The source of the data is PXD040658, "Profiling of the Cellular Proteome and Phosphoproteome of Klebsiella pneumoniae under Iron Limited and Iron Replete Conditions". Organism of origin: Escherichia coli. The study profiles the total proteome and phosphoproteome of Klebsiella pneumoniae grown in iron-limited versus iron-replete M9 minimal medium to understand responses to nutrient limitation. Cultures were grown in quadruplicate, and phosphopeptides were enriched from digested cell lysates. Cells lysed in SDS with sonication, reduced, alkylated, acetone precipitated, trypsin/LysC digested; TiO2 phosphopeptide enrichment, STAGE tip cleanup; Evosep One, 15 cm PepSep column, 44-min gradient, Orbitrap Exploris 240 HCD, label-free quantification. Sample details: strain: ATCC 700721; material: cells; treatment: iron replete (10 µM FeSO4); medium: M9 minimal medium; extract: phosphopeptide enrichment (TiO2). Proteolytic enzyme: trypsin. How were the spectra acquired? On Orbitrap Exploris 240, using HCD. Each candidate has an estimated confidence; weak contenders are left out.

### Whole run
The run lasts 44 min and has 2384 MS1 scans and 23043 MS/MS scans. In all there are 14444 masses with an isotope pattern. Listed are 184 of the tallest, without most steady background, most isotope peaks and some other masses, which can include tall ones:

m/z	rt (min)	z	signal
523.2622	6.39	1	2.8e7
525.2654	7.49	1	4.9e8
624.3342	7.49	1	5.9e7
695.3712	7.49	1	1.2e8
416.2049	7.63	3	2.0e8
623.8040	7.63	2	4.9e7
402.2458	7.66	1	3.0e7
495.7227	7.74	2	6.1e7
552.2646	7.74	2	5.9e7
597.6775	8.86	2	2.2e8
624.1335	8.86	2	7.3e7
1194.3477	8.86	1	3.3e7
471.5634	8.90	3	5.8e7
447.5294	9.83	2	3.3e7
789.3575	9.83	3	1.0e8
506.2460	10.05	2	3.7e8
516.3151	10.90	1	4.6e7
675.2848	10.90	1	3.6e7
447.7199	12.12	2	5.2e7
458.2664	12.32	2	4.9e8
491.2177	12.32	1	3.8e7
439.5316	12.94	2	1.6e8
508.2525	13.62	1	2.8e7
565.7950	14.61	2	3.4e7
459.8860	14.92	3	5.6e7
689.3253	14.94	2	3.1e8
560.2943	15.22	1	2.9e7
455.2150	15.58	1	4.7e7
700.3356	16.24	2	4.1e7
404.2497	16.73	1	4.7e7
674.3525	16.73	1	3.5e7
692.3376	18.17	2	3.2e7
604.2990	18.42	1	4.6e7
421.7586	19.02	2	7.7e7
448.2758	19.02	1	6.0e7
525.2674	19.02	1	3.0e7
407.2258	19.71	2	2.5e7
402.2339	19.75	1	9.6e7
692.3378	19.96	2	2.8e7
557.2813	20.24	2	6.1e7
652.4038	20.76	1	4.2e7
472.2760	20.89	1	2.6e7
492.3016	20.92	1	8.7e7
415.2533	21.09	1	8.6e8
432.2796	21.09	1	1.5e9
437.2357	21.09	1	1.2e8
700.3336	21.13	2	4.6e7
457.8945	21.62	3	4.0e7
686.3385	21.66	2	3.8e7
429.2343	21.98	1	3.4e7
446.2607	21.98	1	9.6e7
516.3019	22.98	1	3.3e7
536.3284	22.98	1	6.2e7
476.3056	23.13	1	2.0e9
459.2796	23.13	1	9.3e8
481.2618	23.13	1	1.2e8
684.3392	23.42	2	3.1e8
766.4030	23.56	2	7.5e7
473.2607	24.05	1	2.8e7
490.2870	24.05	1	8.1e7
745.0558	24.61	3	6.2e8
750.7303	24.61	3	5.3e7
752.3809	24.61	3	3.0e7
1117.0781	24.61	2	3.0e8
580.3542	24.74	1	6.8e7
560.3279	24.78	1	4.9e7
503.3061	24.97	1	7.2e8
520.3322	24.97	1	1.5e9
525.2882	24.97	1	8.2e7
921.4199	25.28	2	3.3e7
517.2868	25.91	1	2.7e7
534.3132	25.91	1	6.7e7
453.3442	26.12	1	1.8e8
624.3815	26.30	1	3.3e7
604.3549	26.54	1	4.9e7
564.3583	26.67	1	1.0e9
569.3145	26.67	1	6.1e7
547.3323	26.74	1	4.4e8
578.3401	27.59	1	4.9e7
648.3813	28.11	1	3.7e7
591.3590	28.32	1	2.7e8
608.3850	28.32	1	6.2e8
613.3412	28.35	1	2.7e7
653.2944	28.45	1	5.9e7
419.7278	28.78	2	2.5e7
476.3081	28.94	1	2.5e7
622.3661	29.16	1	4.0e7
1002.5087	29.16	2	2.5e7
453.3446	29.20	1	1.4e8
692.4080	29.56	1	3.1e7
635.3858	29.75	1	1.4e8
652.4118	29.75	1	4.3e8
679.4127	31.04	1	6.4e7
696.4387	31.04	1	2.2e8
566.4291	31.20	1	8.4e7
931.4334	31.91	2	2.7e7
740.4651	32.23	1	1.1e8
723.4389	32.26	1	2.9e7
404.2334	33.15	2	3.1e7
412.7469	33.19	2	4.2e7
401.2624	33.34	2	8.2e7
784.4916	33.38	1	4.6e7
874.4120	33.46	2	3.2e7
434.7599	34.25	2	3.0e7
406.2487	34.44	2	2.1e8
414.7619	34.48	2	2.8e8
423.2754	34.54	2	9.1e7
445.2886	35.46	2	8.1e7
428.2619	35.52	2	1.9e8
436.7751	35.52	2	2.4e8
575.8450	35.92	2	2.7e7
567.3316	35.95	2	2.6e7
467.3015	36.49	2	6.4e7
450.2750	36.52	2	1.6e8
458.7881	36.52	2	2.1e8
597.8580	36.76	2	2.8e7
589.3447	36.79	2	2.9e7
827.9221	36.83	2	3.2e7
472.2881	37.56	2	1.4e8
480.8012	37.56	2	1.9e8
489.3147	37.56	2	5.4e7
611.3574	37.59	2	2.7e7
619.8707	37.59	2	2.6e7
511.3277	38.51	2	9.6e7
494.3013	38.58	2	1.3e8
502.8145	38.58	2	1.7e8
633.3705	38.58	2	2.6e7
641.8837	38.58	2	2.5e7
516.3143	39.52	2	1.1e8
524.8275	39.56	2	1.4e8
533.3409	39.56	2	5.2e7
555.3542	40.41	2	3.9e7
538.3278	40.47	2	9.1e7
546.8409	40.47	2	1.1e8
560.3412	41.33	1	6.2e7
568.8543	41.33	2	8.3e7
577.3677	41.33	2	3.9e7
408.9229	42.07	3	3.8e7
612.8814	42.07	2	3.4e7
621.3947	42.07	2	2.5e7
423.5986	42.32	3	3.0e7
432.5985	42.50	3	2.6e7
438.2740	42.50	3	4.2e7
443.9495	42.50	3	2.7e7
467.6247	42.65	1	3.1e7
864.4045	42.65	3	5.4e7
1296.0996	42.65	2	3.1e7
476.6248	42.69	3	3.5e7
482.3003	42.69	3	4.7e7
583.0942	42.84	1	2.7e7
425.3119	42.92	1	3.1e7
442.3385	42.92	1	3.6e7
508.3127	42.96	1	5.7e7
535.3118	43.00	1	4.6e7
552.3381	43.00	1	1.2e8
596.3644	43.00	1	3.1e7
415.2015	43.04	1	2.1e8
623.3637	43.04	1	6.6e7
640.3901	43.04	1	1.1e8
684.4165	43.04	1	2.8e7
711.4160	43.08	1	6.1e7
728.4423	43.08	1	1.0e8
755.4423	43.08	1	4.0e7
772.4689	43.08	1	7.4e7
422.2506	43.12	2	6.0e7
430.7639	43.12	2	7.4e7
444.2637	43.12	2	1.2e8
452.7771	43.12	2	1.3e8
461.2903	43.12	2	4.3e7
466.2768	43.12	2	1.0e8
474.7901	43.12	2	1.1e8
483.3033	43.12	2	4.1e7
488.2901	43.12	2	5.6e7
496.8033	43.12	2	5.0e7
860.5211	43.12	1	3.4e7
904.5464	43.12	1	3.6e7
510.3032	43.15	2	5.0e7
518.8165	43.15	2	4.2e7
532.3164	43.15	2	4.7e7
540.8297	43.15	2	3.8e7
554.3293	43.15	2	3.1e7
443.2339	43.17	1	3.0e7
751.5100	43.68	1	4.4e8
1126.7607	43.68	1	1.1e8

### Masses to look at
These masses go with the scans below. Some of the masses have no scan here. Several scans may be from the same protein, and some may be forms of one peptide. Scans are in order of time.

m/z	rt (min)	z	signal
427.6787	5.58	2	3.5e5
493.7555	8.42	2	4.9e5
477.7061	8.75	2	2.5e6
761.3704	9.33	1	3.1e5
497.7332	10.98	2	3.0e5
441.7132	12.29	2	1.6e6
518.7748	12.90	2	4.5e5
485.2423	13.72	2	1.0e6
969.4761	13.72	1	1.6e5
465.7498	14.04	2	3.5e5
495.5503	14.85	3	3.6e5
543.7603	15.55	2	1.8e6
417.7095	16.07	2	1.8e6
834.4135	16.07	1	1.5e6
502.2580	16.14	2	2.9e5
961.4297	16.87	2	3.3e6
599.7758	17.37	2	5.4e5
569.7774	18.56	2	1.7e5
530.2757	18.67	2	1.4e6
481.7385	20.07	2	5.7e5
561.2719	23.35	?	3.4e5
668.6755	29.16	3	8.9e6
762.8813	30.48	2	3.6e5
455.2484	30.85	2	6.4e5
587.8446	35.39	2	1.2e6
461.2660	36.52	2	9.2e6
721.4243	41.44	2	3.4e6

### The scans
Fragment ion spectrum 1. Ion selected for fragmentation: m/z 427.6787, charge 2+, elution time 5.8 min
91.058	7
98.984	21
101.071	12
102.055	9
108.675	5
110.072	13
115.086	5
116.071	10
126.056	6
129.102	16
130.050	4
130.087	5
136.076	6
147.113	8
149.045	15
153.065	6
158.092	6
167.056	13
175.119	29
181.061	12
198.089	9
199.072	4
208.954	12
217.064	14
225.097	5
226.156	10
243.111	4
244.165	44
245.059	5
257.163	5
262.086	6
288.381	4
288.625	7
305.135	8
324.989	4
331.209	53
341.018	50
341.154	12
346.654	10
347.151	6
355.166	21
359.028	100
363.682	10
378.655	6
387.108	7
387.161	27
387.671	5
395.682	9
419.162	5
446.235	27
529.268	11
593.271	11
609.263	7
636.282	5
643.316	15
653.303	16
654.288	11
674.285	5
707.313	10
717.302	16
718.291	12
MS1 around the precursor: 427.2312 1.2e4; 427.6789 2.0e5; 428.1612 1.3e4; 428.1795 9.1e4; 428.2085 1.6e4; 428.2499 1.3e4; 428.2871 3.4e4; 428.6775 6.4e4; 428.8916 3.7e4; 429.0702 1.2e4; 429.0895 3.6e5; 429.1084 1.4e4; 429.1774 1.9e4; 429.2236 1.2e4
Marked peaks:
158.092: y1-NH3
175.119: y1
198.089: b2-CH4SO
245.059: b2-NH3
257.163: y2-NH3
262.086: b2
288.625: y5-NH3++
331.209: y3
419.162: precursor-NH3++
446.235: y4
593.271: y5
643.316: y6-CH4SO
707.313: y6
Likeliest peptide: M(ox)NM(ox)DGVR (99%)

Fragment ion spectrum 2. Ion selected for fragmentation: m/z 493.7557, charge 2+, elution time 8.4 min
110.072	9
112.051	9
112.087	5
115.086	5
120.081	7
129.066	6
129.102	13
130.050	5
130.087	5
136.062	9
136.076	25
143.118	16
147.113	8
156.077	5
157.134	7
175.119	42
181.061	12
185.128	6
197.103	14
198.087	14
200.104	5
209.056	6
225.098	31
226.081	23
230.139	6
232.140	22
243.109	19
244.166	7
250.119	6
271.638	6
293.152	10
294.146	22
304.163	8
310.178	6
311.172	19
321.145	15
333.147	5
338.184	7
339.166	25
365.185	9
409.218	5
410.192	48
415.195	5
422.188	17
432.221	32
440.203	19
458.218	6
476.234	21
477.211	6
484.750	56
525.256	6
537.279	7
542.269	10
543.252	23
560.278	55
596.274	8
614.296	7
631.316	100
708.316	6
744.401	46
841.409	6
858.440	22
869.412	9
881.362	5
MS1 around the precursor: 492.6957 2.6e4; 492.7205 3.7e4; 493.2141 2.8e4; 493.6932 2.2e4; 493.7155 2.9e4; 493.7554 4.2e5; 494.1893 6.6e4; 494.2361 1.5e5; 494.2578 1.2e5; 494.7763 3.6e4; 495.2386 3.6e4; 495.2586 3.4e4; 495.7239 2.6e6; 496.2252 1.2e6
Marked peaks:
112.087: R-NH3 immonium
157.134: internal-LA-CO
175.119: y1
185.128: internal-LA
200.104: internal-AQ
225.098: b2-H2O
226.081: b2-NH3
243.109: b2
271.638: y4-H2O++
304.163: y2
338.184: b3-H2O
339.166: b3-NH3
409.218: b4-H2O
415.195: y3-NH3
432.221: y3
484.750: precursor-H2O++
537.279: b5-H2O
542.269: y4-H2O
543.252: y4-NH3
560.278: y4
614.296: y5-NH3
631.316: y5
744.401: y6
841.409: y7-NH3
858.440: y7
Likeliest peptide: QNLAQQER (99%)

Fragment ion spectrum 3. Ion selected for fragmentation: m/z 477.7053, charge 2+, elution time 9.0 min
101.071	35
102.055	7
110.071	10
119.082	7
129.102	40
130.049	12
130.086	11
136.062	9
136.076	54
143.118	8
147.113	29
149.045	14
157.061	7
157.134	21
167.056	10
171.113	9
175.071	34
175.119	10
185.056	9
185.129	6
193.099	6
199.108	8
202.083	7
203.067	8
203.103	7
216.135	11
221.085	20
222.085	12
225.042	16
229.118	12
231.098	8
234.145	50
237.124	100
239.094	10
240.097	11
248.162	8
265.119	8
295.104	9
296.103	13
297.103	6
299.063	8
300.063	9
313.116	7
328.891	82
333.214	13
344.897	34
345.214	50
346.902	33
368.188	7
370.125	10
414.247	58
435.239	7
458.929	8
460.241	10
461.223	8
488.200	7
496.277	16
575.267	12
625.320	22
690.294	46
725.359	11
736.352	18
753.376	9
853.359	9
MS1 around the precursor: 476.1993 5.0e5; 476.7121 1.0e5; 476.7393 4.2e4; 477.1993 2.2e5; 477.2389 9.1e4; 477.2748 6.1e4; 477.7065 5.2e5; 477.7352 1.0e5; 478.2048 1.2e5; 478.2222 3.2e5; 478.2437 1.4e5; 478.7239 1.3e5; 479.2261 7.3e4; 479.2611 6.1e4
Marked peaks:
129.102: y1-H2O
130.086: y1-NH3
136.076: Y immonium
147.113: y1
237.124: a2
248.162: y2
265.119: b2
345.214: y3
460.241: y4
575.267: y5
690.294: y6
853.359: y7
Likeliest peptide: TYDDDPTK (99%)
Probably mixed in: DSQEYVSK (2+, m/z 478.22): b2 203.067, y2 234.145, y3 333.214, y4 496.277, y5 625.320, y6 753.376

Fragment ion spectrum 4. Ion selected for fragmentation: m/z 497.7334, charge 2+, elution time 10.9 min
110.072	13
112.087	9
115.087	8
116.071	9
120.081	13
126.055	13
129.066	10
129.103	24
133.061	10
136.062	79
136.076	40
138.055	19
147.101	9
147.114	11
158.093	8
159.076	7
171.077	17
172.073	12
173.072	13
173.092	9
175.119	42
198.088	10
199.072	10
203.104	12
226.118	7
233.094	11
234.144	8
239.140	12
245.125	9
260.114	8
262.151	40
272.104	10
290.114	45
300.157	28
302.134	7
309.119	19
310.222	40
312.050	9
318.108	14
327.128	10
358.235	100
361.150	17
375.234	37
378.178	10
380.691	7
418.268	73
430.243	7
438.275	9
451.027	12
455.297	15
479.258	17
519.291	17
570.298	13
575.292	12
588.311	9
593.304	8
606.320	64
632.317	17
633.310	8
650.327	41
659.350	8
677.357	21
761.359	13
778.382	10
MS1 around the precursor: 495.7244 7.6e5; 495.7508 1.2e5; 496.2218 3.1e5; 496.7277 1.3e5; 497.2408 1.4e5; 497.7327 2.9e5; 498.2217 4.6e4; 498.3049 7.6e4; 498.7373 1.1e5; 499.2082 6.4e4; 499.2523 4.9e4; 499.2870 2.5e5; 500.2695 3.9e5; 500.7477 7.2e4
Marked peaks:
112.087: R-NH3 immonium
158.093: y1-NH3
175.119: y1
199.072: b2-H2O
245.125: y2-NH3
262.151: y2
327.128: b3-H2O
375.234: y3
380.691: y6-H2O++
575.292: y4-H2O
593.304: y4
632.317: y5-H2O
650.327: y5
761.359: y6-NH3
778.382: y6
Likeliest peptide: ESQGW(diox)LSR (90%)

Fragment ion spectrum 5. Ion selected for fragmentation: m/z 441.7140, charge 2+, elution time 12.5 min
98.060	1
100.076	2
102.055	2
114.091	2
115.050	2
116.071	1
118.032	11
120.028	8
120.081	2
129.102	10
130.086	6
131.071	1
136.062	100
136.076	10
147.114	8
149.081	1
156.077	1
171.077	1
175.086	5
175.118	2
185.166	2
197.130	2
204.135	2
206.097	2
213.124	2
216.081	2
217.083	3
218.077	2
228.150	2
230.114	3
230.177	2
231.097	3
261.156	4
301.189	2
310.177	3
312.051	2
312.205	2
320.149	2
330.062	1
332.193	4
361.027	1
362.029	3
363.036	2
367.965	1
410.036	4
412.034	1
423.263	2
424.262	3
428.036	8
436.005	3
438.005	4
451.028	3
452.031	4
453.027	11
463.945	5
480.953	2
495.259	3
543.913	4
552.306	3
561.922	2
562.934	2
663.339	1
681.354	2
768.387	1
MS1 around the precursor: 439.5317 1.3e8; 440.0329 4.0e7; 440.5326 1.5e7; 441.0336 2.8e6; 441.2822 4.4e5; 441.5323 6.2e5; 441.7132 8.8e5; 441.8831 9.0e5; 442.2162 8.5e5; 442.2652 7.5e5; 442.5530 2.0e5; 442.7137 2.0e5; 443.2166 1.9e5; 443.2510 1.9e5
Marked peaks:
102.055: E immonium
115.050: b2
129.102: y1-H2O
130.086: y1-NH3
136.076: Y immonium
147.114: y1
310.177: y2
423.263: y3
552.306: y4
663.339: y5-H2O
681.354: y5
768.387: y6
Likeliest peptide: GGSEELYK (90%)

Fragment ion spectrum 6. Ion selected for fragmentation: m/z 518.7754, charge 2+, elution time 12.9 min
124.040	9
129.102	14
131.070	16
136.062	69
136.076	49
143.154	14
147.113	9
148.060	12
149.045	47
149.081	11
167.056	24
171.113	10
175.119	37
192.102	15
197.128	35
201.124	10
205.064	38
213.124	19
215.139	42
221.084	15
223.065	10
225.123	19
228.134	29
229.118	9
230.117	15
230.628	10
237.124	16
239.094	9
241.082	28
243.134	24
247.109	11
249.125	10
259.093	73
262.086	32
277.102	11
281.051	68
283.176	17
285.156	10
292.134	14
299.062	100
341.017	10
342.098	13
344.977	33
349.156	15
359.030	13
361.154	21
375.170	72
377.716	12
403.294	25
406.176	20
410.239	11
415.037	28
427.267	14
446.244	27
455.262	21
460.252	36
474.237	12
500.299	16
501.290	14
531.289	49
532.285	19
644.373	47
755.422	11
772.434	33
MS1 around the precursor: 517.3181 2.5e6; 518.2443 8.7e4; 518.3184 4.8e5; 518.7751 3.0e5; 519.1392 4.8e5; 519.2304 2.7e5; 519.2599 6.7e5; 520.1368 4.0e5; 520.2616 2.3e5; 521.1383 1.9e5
Marked peaks:
136.076: Y immonium
175.119: y1
230.628: y4++
237.124: a2
247.109: b2-H2O
375.170: b3-H2O
377.716: y7-H2O++
410.239: internal-QIAP
460.252: y4
531.289: y5
644.373: y6
772.434: y7
Likeliest peptide: YTQIAPTSR (99%)

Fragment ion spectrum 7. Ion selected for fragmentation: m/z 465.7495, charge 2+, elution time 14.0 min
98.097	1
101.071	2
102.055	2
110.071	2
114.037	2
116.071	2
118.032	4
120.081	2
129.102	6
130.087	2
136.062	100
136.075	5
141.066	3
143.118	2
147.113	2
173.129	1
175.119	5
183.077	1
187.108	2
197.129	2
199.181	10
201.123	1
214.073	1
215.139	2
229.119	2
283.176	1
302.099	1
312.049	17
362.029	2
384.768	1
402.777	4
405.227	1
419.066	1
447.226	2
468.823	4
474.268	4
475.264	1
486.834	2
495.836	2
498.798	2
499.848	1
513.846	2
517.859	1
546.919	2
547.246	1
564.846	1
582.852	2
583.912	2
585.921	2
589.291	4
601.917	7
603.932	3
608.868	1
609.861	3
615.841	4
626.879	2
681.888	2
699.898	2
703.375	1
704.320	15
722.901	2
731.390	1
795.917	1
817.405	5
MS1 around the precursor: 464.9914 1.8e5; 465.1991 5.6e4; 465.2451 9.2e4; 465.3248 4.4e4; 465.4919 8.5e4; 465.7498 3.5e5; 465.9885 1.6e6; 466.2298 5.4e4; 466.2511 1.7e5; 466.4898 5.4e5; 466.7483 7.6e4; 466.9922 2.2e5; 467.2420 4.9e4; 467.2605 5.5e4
Marked peaks:
102.055: E immonium
175.119: y1
199.181: a2
474.268: y4
589.291: y5
704.320: y6
817.405: y7
Likeliest peptide: IIDDAVER (90%) or LLDDAVER (5%)
These differ only by I and L, which have the same mass.

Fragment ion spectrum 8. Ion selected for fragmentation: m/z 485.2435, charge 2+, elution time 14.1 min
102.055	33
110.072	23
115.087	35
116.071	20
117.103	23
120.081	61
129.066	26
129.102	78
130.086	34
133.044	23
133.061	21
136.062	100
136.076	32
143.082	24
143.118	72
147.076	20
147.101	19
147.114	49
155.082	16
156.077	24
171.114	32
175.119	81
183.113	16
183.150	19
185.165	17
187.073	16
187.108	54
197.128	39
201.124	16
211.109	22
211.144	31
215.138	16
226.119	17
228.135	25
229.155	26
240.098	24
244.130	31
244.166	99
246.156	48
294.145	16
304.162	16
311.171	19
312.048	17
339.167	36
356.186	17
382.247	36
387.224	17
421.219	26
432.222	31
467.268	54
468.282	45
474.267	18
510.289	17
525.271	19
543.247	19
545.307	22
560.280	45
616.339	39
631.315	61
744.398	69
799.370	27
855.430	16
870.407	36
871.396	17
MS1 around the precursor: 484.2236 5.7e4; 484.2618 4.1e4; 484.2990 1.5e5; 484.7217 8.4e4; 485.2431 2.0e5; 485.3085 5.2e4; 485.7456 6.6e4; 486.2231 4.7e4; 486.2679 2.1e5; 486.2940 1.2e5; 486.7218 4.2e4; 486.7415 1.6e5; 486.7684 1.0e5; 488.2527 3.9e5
Against scan 2, this peptide measures about 17.02 Da lighter. The peaks in common include that scan's y1, y2, y3, y4, y5 and y6.
Marked peaks:
102.055: E immonium
175.119: y1
304.162: y2
311.171: a3
339.167: b3
432.222: y3
560.280: y4
631.315: y5
744.398: y6
Likeliest peptide: (pyro)-QNLAQQER (99%)

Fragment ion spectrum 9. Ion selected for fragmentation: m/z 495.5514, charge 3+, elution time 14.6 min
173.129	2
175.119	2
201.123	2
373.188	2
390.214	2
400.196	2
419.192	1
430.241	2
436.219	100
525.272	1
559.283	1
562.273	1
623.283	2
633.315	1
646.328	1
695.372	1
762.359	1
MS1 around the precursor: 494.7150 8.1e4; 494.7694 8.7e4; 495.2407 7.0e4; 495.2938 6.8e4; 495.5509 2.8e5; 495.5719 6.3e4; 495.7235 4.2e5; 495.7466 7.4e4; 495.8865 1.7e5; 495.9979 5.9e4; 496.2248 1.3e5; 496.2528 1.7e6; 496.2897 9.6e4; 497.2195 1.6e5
Marked peaks:
175.119: y1
430.241: y4-CH4SO
559.283: y5-CH4SO
623.283: y5
Likeliest peptide: AADM(ox)TGADIEAM(ox)TR (60%)

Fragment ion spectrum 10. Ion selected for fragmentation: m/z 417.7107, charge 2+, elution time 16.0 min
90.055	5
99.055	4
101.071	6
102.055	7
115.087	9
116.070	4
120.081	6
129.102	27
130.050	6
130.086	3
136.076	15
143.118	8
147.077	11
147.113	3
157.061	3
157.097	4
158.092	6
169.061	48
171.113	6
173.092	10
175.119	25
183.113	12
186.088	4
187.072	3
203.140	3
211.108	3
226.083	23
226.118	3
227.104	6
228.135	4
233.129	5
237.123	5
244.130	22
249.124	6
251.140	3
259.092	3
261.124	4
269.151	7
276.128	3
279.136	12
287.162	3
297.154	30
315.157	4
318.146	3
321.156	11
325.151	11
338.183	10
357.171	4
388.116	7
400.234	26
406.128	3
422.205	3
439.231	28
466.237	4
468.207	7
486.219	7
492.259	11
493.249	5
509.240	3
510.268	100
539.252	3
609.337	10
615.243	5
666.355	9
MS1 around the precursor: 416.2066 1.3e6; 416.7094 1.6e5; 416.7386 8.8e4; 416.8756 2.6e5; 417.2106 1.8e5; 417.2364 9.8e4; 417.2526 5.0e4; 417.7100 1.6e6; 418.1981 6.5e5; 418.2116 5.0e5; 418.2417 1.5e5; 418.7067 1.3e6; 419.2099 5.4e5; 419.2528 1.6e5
Marked peaks:
143.118: a2
158.092: y1-NH3
171.113: b2
175.119: y1
318.146: b3
Likeliest peptide: VAM(ox)LNDR (90%)
From: UDP-glucose 6-dehydrogenase (ugd, Q7DBF9, Escherichia coli)

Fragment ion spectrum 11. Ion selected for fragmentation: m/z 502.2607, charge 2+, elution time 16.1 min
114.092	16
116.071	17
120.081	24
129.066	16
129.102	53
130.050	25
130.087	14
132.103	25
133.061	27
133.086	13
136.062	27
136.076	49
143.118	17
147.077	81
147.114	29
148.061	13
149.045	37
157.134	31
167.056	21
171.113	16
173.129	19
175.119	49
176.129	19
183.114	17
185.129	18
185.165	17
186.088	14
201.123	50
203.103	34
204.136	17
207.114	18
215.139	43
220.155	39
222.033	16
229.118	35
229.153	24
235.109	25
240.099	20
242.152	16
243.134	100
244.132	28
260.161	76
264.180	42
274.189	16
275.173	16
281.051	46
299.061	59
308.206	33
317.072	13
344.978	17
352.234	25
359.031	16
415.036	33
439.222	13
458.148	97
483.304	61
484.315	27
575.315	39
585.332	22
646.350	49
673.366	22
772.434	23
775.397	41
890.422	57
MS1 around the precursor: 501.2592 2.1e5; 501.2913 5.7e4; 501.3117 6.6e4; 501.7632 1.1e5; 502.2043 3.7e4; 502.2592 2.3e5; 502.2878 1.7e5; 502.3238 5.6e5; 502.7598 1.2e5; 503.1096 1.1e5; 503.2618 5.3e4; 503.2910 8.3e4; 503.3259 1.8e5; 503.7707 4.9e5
Marked peaks:
175.119: y1
201.123: a2
229.118: b2
575.315: y5
646.350: y6
775.397: y7
890.422: y8
Likeliest peptide: LDEASELAR (90%)

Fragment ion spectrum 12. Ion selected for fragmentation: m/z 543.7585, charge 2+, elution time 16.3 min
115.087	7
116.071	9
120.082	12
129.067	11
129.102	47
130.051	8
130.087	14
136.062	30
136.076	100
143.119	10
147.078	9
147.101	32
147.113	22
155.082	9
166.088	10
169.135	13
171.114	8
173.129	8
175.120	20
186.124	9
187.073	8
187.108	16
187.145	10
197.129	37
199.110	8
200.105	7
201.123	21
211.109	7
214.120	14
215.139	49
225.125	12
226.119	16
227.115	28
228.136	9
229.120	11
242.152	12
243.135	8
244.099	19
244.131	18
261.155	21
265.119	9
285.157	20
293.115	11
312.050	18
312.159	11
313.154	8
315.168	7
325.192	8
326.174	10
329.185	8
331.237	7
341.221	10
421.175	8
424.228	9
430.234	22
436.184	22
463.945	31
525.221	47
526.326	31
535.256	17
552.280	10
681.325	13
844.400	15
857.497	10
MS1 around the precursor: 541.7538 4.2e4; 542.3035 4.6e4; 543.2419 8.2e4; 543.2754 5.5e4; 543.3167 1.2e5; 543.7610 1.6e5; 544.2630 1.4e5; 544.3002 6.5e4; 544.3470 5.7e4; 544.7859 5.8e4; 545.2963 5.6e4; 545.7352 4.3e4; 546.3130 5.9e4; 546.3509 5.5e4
Marked peaks:
129.102: y1-H2O
130.087: y1-NH3
136.076: Y immonium
147.113: y1
215.139: a2
225.125: b2-H2O
243.135: b2
244.131: y2-NH3
261.155: y2
421.175: internal-YEQ
424.228: y3
535.256: precursor-NH3++
552.280: y4
681.325: y5
844.400: y6
Likeliest peptide: ELYEQYNK (99%)

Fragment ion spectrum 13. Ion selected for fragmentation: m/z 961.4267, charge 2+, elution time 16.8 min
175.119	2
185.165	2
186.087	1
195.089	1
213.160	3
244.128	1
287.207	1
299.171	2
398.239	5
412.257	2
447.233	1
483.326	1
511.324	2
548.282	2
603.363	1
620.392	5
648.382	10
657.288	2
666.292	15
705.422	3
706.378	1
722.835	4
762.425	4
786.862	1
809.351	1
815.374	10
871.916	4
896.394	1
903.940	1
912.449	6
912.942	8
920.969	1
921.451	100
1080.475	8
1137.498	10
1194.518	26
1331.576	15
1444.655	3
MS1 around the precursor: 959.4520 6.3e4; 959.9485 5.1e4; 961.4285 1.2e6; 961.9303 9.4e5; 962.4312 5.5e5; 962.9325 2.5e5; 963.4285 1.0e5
Marked peaks: none
Likeliest peptide: no reliable match

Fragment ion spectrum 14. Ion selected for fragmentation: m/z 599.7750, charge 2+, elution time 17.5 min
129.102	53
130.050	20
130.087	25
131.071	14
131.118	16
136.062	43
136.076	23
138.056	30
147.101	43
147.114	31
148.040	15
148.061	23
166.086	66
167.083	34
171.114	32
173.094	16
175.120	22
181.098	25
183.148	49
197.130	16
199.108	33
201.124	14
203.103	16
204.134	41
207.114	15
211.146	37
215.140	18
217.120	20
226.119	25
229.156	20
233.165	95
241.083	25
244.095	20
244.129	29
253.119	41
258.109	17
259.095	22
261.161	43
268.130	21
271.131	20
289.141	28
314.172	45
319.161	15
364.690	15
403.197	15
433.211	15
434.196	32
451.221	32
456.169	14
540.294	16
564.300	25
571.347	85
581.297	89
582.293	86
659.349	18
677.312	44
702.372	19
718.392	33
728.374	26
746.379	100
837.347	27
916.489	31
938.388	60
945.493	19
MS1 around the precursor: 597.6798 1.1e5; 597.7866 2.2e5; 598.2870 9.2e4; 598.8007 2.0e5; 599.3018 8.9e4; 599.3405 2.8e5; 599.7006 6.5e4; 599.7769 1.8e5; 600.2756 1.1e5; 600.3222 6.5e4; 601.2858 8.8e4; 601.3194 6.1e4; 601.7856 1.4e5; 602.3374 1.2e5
Marked peaks:
129.102: y1-H2O
130.087: y1-NH3
147.114: y1
204.134: y2
226.119: internal-GSV-H2O
233.165: a2
244.129: internal-GSV
261.161: b2
319.161: y3
434.196: y4
677.312: y7
837.347: y8
938.388: y9
Likeliest peptide: FLTC(cam)GSVDDGK (99%)

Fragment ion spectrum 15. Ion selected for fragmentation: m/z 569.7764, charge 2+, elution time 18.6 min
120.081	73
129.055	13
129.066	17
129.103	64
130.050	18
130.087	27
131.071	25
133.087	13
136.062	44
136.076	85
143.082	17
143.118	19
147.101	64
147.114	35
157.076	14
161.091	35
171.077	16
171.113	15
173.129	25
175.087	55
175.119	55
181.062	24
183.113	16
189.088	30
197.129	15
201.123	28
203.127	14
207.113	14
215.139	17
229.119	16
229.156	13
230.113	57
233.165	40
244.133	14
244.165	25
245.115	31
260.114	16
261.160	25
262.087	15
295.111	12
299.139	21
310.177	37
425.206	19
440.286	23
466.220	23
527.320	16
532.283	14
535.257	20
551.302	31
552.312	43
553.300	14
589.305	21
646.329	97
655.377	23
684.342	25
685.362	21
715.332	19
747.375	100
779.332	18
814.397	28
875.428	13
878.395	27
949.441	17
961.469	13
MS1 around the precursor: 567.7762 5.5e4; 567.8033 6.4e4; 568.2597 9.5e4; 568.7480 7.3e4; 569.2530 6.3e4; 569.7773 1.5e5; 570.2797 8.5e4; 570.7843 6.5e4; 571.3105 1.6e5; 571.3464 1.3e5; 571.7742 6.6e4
Marked peaks:
120.081: F immonium
129.103: y1-H2O
130.087: y1-NH3
147.114: y1
233.165: a2
261.160: b2
535.257: y5
715.332: y7-CH4SO
779.332: y7
814.397: y8-CH4SO
878.395: y8
961.469: y9-CH4SO
Likeliest peptide: IFVDEGPSM(ox)K (35%)

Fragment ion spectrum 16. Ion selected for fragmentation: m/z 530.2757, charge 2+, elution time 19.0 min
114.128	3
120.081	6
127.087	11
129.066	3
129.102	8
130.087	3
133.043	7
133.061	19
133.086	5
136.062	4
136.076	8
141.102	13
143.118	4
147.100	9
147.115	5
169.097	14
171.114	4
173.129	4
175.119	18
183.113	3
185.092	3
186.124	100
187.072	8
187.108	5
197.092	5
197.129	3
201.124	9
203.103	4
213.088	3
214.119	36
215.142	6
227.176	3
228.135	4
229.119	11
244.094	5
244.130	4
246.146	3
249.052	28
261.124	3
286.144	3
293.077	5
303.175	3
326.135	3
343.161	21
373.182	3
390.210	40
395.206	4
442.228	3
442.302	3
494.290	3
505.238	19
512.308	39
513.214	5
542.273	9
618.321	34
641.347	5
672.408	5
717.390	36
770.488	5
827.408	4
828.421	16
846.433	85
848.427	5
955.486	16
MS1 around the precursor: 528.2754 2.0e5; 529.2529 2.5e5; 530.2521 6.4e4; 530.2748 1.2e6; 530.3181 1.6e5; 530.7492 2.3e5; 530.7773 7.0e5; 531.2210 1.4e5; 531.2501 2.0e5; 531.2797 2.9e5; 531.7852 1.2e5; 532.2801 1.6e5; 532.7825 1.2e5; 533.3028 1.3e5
Marked peaks:
129.066: internal-GA
175.119: y1
186.124: a2
197.092: b2-NH3
201.124: internal-VE-CO
214.119: b2
229.119: internal-VE
303.175: y3
326.135: b3-NH3
343.161: b3
373.182: y4-NH3
390.210: y4
442.228: b4
505.238: y5
618.321: y6
717.390: y7
828.421: y8-H2O
846.433: y8
Likeliest peptide: NVEVLDSGAR (90%)

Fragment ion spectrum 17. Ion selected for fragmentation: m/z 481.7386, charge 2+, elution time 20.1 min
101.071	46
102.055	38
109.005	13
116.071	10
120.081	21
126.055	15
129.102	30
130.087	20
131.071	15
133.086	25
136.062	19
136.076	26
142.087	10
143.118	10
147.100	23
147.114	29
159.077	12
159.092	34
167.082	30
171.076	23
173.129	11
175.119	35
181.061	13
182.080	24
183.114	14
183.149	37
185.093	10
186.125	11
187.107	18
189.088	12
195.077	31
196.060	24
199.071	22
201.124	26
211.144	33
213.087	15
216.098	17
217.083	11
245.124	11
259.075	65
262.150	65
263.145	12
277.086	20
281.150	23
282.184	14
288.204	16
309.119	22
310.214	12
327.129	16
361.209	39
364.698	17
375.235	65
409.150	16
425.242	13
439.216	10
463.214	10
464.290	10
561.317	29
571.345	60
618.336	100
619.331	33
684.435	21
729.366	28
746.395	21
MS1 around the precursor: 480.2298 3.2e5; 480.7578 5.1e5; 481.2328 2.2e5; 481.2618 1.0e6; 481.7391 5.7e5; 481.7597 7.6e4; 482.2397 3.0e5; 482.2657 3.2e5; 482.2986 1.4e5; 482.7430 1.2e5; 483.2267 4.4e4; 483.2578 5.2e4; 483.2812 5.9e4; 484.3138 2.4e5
Compared with scan 4, this peptide measures about 31.99 Da lighter. The peaks in common include scan 4's y1, y2 and y3. Moved by the same mass: scan 4's y4 to 561.317, y5 to 618.336, y6 to 746.395.
Marked peaks:
101.071: Q immonium
102.055: a1
159.092: W immonium
175.119: y1
189.088: a2
199.071: b2-H2O
217.083: b2
245.124: y2-NH3
262.150: y2
327.129: b3-H2O
364.698: y6-H2O++
375.235: y3
561.317: y4
618.336: y5
729.366: y6-NH3
746.395: y6
Likeliest peptide: ESQGWLSR (99%)

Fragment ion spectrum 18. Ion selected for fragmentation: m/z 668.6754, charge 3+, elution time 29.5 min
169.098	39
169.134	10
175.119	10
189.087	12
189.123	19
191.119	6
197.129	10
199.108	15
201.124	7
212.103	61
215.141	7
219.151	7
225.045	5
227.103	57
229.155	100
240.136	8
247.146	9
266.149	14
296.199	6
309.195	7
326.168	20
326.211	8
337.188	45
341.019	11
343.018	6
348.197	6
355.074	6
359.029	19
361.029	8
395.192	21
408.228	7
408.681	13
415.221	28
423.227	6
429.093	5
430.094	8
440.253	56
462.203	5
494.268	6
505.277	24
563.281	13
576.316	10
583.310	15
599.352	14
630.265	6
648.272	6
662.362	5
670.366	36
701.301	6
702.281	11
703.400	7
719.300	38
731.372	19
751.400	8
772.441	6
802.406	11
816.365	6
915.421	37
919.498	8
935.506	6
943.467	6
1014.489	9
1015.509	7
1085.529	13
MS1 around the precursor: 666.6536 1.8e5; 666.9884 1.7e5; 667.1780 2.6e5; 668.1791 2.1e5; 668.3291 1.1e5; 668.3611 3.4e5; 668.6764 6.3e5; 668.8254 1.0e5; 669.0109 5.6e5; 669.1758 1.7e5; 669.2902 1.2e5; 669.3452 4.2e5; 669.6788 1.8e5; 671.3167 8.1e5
Marked peaks: none
Likeliest peptide: no reliable match

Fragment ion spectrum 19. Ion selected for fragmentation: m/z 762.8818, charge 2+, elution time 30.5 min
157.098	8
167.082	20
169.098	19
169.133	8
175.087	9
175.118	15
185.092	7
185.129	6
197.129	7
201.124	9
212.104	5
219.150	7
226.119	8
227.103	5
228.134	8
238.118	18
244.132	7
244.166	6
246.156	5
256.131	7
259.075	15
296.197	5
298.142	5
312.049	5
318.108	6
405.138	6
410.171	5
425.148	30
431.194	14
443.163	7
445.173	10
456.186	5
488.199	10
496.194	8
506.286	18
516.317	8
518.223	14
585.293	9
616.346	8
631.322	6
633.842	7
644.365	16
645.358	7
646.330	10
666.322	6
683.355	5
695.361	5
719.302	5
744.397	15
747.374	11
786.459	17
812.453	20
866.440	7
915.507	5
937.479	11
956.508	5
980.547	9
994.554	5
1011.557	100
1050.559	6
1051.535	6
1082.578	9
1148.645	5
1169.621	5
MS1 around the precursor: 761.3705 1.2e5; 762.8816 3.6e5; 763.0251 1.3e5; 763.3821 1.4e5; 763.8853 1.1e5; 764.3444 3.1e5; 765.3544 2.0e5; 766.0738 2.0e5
Marked peaks:
175.118: y1
238.118: internal-PSA-H2O
246.156: y2
256.131: internal-PSA
259.075: b2
425.148: b4-H2O
443.163: b4
496.194: b5-H2O
506.286: y9++
616.346: y5
633.842: y12++
786.459: y7
1011.557: y9
1082.578: y10
1169.621: y11
Likeliest peptide: (pyro)-QM(ox)PSAPQGLEQLAR (99%)

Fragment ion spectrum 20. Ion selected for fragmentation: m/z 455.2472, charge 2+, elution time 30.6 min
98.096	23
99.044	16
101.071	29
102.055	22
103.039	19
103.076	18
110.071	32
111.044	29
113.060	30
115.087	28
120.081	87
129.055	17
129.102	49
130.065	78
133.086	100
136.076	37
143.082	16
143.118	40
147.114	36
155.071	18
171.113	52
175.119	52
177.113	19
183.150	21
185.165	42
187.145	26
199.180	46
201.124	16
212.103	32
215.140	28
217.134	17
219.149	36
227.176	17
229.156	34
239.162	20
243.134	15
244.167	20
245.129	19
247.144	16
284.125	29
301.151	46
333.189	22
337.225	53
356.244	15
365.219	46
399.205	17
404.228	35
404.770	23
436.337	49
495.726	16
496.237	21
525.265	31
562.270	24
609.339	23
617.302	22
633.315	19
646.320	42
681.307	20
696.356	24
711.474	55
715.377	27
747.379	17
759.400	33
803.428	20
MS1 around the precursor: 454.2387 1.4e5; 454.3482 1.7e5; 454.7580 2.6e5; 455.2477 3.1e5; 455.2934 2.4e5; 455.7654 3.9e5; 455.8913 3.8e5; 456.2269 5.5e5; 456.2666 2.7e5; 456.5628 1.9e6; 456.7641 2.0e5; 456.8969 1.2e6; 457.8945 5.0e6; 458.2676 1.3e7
Marked peaks: none
Likeliest peptide: none found

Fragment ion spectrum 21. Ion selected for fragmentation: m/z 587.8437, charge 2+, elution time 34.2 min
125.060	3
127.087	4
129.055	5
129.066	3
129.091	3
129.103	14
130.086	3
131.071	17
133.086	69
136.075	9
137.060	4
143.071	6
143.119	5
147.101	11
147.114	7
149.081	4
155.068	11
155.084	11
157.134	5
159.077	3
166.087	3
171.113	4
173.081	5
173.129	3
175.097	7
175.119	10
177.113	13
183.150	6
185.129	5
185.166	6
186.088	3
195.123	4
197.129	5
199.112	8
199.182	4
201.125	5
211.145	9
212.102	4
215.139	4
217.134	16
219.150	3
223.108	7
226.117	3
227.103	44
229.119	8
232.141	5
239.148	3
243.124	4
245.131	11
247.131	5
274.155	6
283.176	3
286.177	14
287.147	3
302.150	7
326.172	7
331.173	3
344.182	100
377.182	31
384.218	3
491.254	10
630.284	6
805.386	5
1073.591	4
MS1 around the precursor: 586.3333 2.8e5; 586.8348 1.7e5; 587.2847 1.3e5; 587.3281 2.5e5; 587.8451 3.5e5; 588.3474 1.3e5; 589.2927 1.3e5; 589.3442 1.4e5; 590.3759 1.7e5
Marked peaks: none
Likeliest peptide: no confident match

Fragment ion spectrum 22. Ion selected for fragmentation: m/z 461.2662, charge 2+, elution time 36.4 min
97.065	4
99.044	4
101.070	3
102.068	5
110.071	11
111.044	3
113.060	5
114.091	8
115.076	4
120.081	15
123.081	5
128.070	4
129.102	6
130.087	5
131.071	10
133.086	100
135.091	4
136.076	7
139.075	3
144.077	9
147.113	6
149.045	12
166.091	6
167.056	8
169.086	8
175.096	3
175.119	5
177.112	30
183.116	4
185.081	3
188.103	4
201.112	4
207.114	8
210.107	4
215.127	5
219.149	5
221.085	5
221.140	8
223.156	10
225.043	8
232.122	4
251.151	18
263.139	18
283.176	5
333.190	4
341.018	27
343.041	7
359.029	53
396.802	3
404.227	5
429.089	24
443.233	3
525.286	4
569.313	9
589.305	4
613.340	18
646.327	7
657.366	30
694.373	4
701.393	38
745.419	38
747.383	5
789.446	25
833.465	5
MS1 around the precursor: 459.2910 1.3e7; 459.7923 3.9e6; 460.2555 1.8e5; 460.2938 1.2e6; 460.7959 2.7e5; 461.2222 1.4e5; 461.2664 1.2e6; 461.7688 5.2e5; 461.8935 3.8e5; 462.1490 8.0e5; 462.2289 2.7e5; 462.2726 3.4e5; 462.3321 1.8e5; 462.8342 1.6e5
Marked peaks:
120.081: F immonium
175.119: y1
333.190: y3
404.227: y4
Likeliest peptide: LRFTAASR (25%)
From: Uncharacterized protein (AU473_28285, A0AAN1E5X5, Escherichia coli), if the peptide is right

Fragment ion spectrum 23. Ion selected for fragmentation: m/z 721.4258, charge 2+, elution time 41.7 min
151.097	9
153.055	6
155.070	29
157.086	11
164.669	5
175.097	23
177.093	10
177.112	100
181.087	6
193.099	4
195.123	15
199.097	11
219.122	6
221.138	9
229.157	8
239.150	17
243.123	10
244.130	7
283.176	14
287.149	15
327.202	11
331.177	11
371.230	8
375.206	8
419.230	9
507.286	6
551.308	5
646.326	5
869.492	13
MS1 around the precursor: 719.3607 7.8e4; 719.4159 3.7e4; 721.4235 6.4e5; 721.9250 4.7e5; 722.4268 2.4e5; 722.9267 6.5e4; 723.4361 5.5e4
Marked peaks: none
Likeliest peptide: no peptide assigned

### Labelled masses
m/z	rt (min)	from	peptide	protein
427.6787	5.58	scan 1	M(ox)NM(ox)DGVR	-
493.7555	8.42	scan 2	QNLAQQER	-
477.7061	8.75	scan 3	TYDDDPTK	-
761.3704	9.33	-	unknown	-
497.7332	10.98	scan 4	ESQGW(diox)LSR	-
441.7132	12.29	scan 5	GGSEELYK	-
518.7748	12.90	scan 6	YTQIAPTSR	-
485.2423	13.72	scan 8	(pyro)-QNLAQQER	-
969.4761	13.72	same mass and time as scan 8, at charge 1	(pyro)-QNLAQQER	-
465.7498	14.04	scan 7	IIDDAVER	-
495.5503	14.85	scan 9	AADM(ox)TGADIEAM(ox)TR (uncertain)	-
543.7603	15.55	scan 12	ELYEQYNK	-
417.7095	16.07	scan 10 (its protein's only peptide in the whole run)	VAM(ox)LNDR	ugd (rests on one peptide)
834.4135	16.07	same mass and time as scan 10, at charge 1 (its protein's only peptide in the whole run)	VAM(ox)LNDR	ugd (rests on one peptide)
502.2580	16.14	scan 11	LDEASELAR	-
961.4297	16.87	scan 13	unknown	-
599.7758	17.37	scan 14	FLTC(cam)GSVDDGK	-
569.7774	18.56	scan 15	IFVDEGPSM(ox)K (only a guess)	-
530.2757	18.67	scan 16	NVEVLDSGAR	-
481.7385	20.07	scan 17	ESQGWLSR	-
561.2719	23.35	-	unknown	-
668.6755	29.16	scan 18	unknown	-
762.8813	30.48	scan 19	(pyro)-QM(ox)PSAPQGLEQLAR	-
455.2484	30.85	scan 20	unknown	-
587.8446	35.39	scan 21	unknown	-
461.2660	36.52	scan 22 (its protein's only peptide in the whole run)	LRFTAASR (only a guess)	Uncharacterized protein (A0AAN1E5X5), if the peptide is right (rests on one peptide)
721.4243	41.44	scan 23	probably a PEG-type polymer or detergent, in a series with steps of C2H4O	-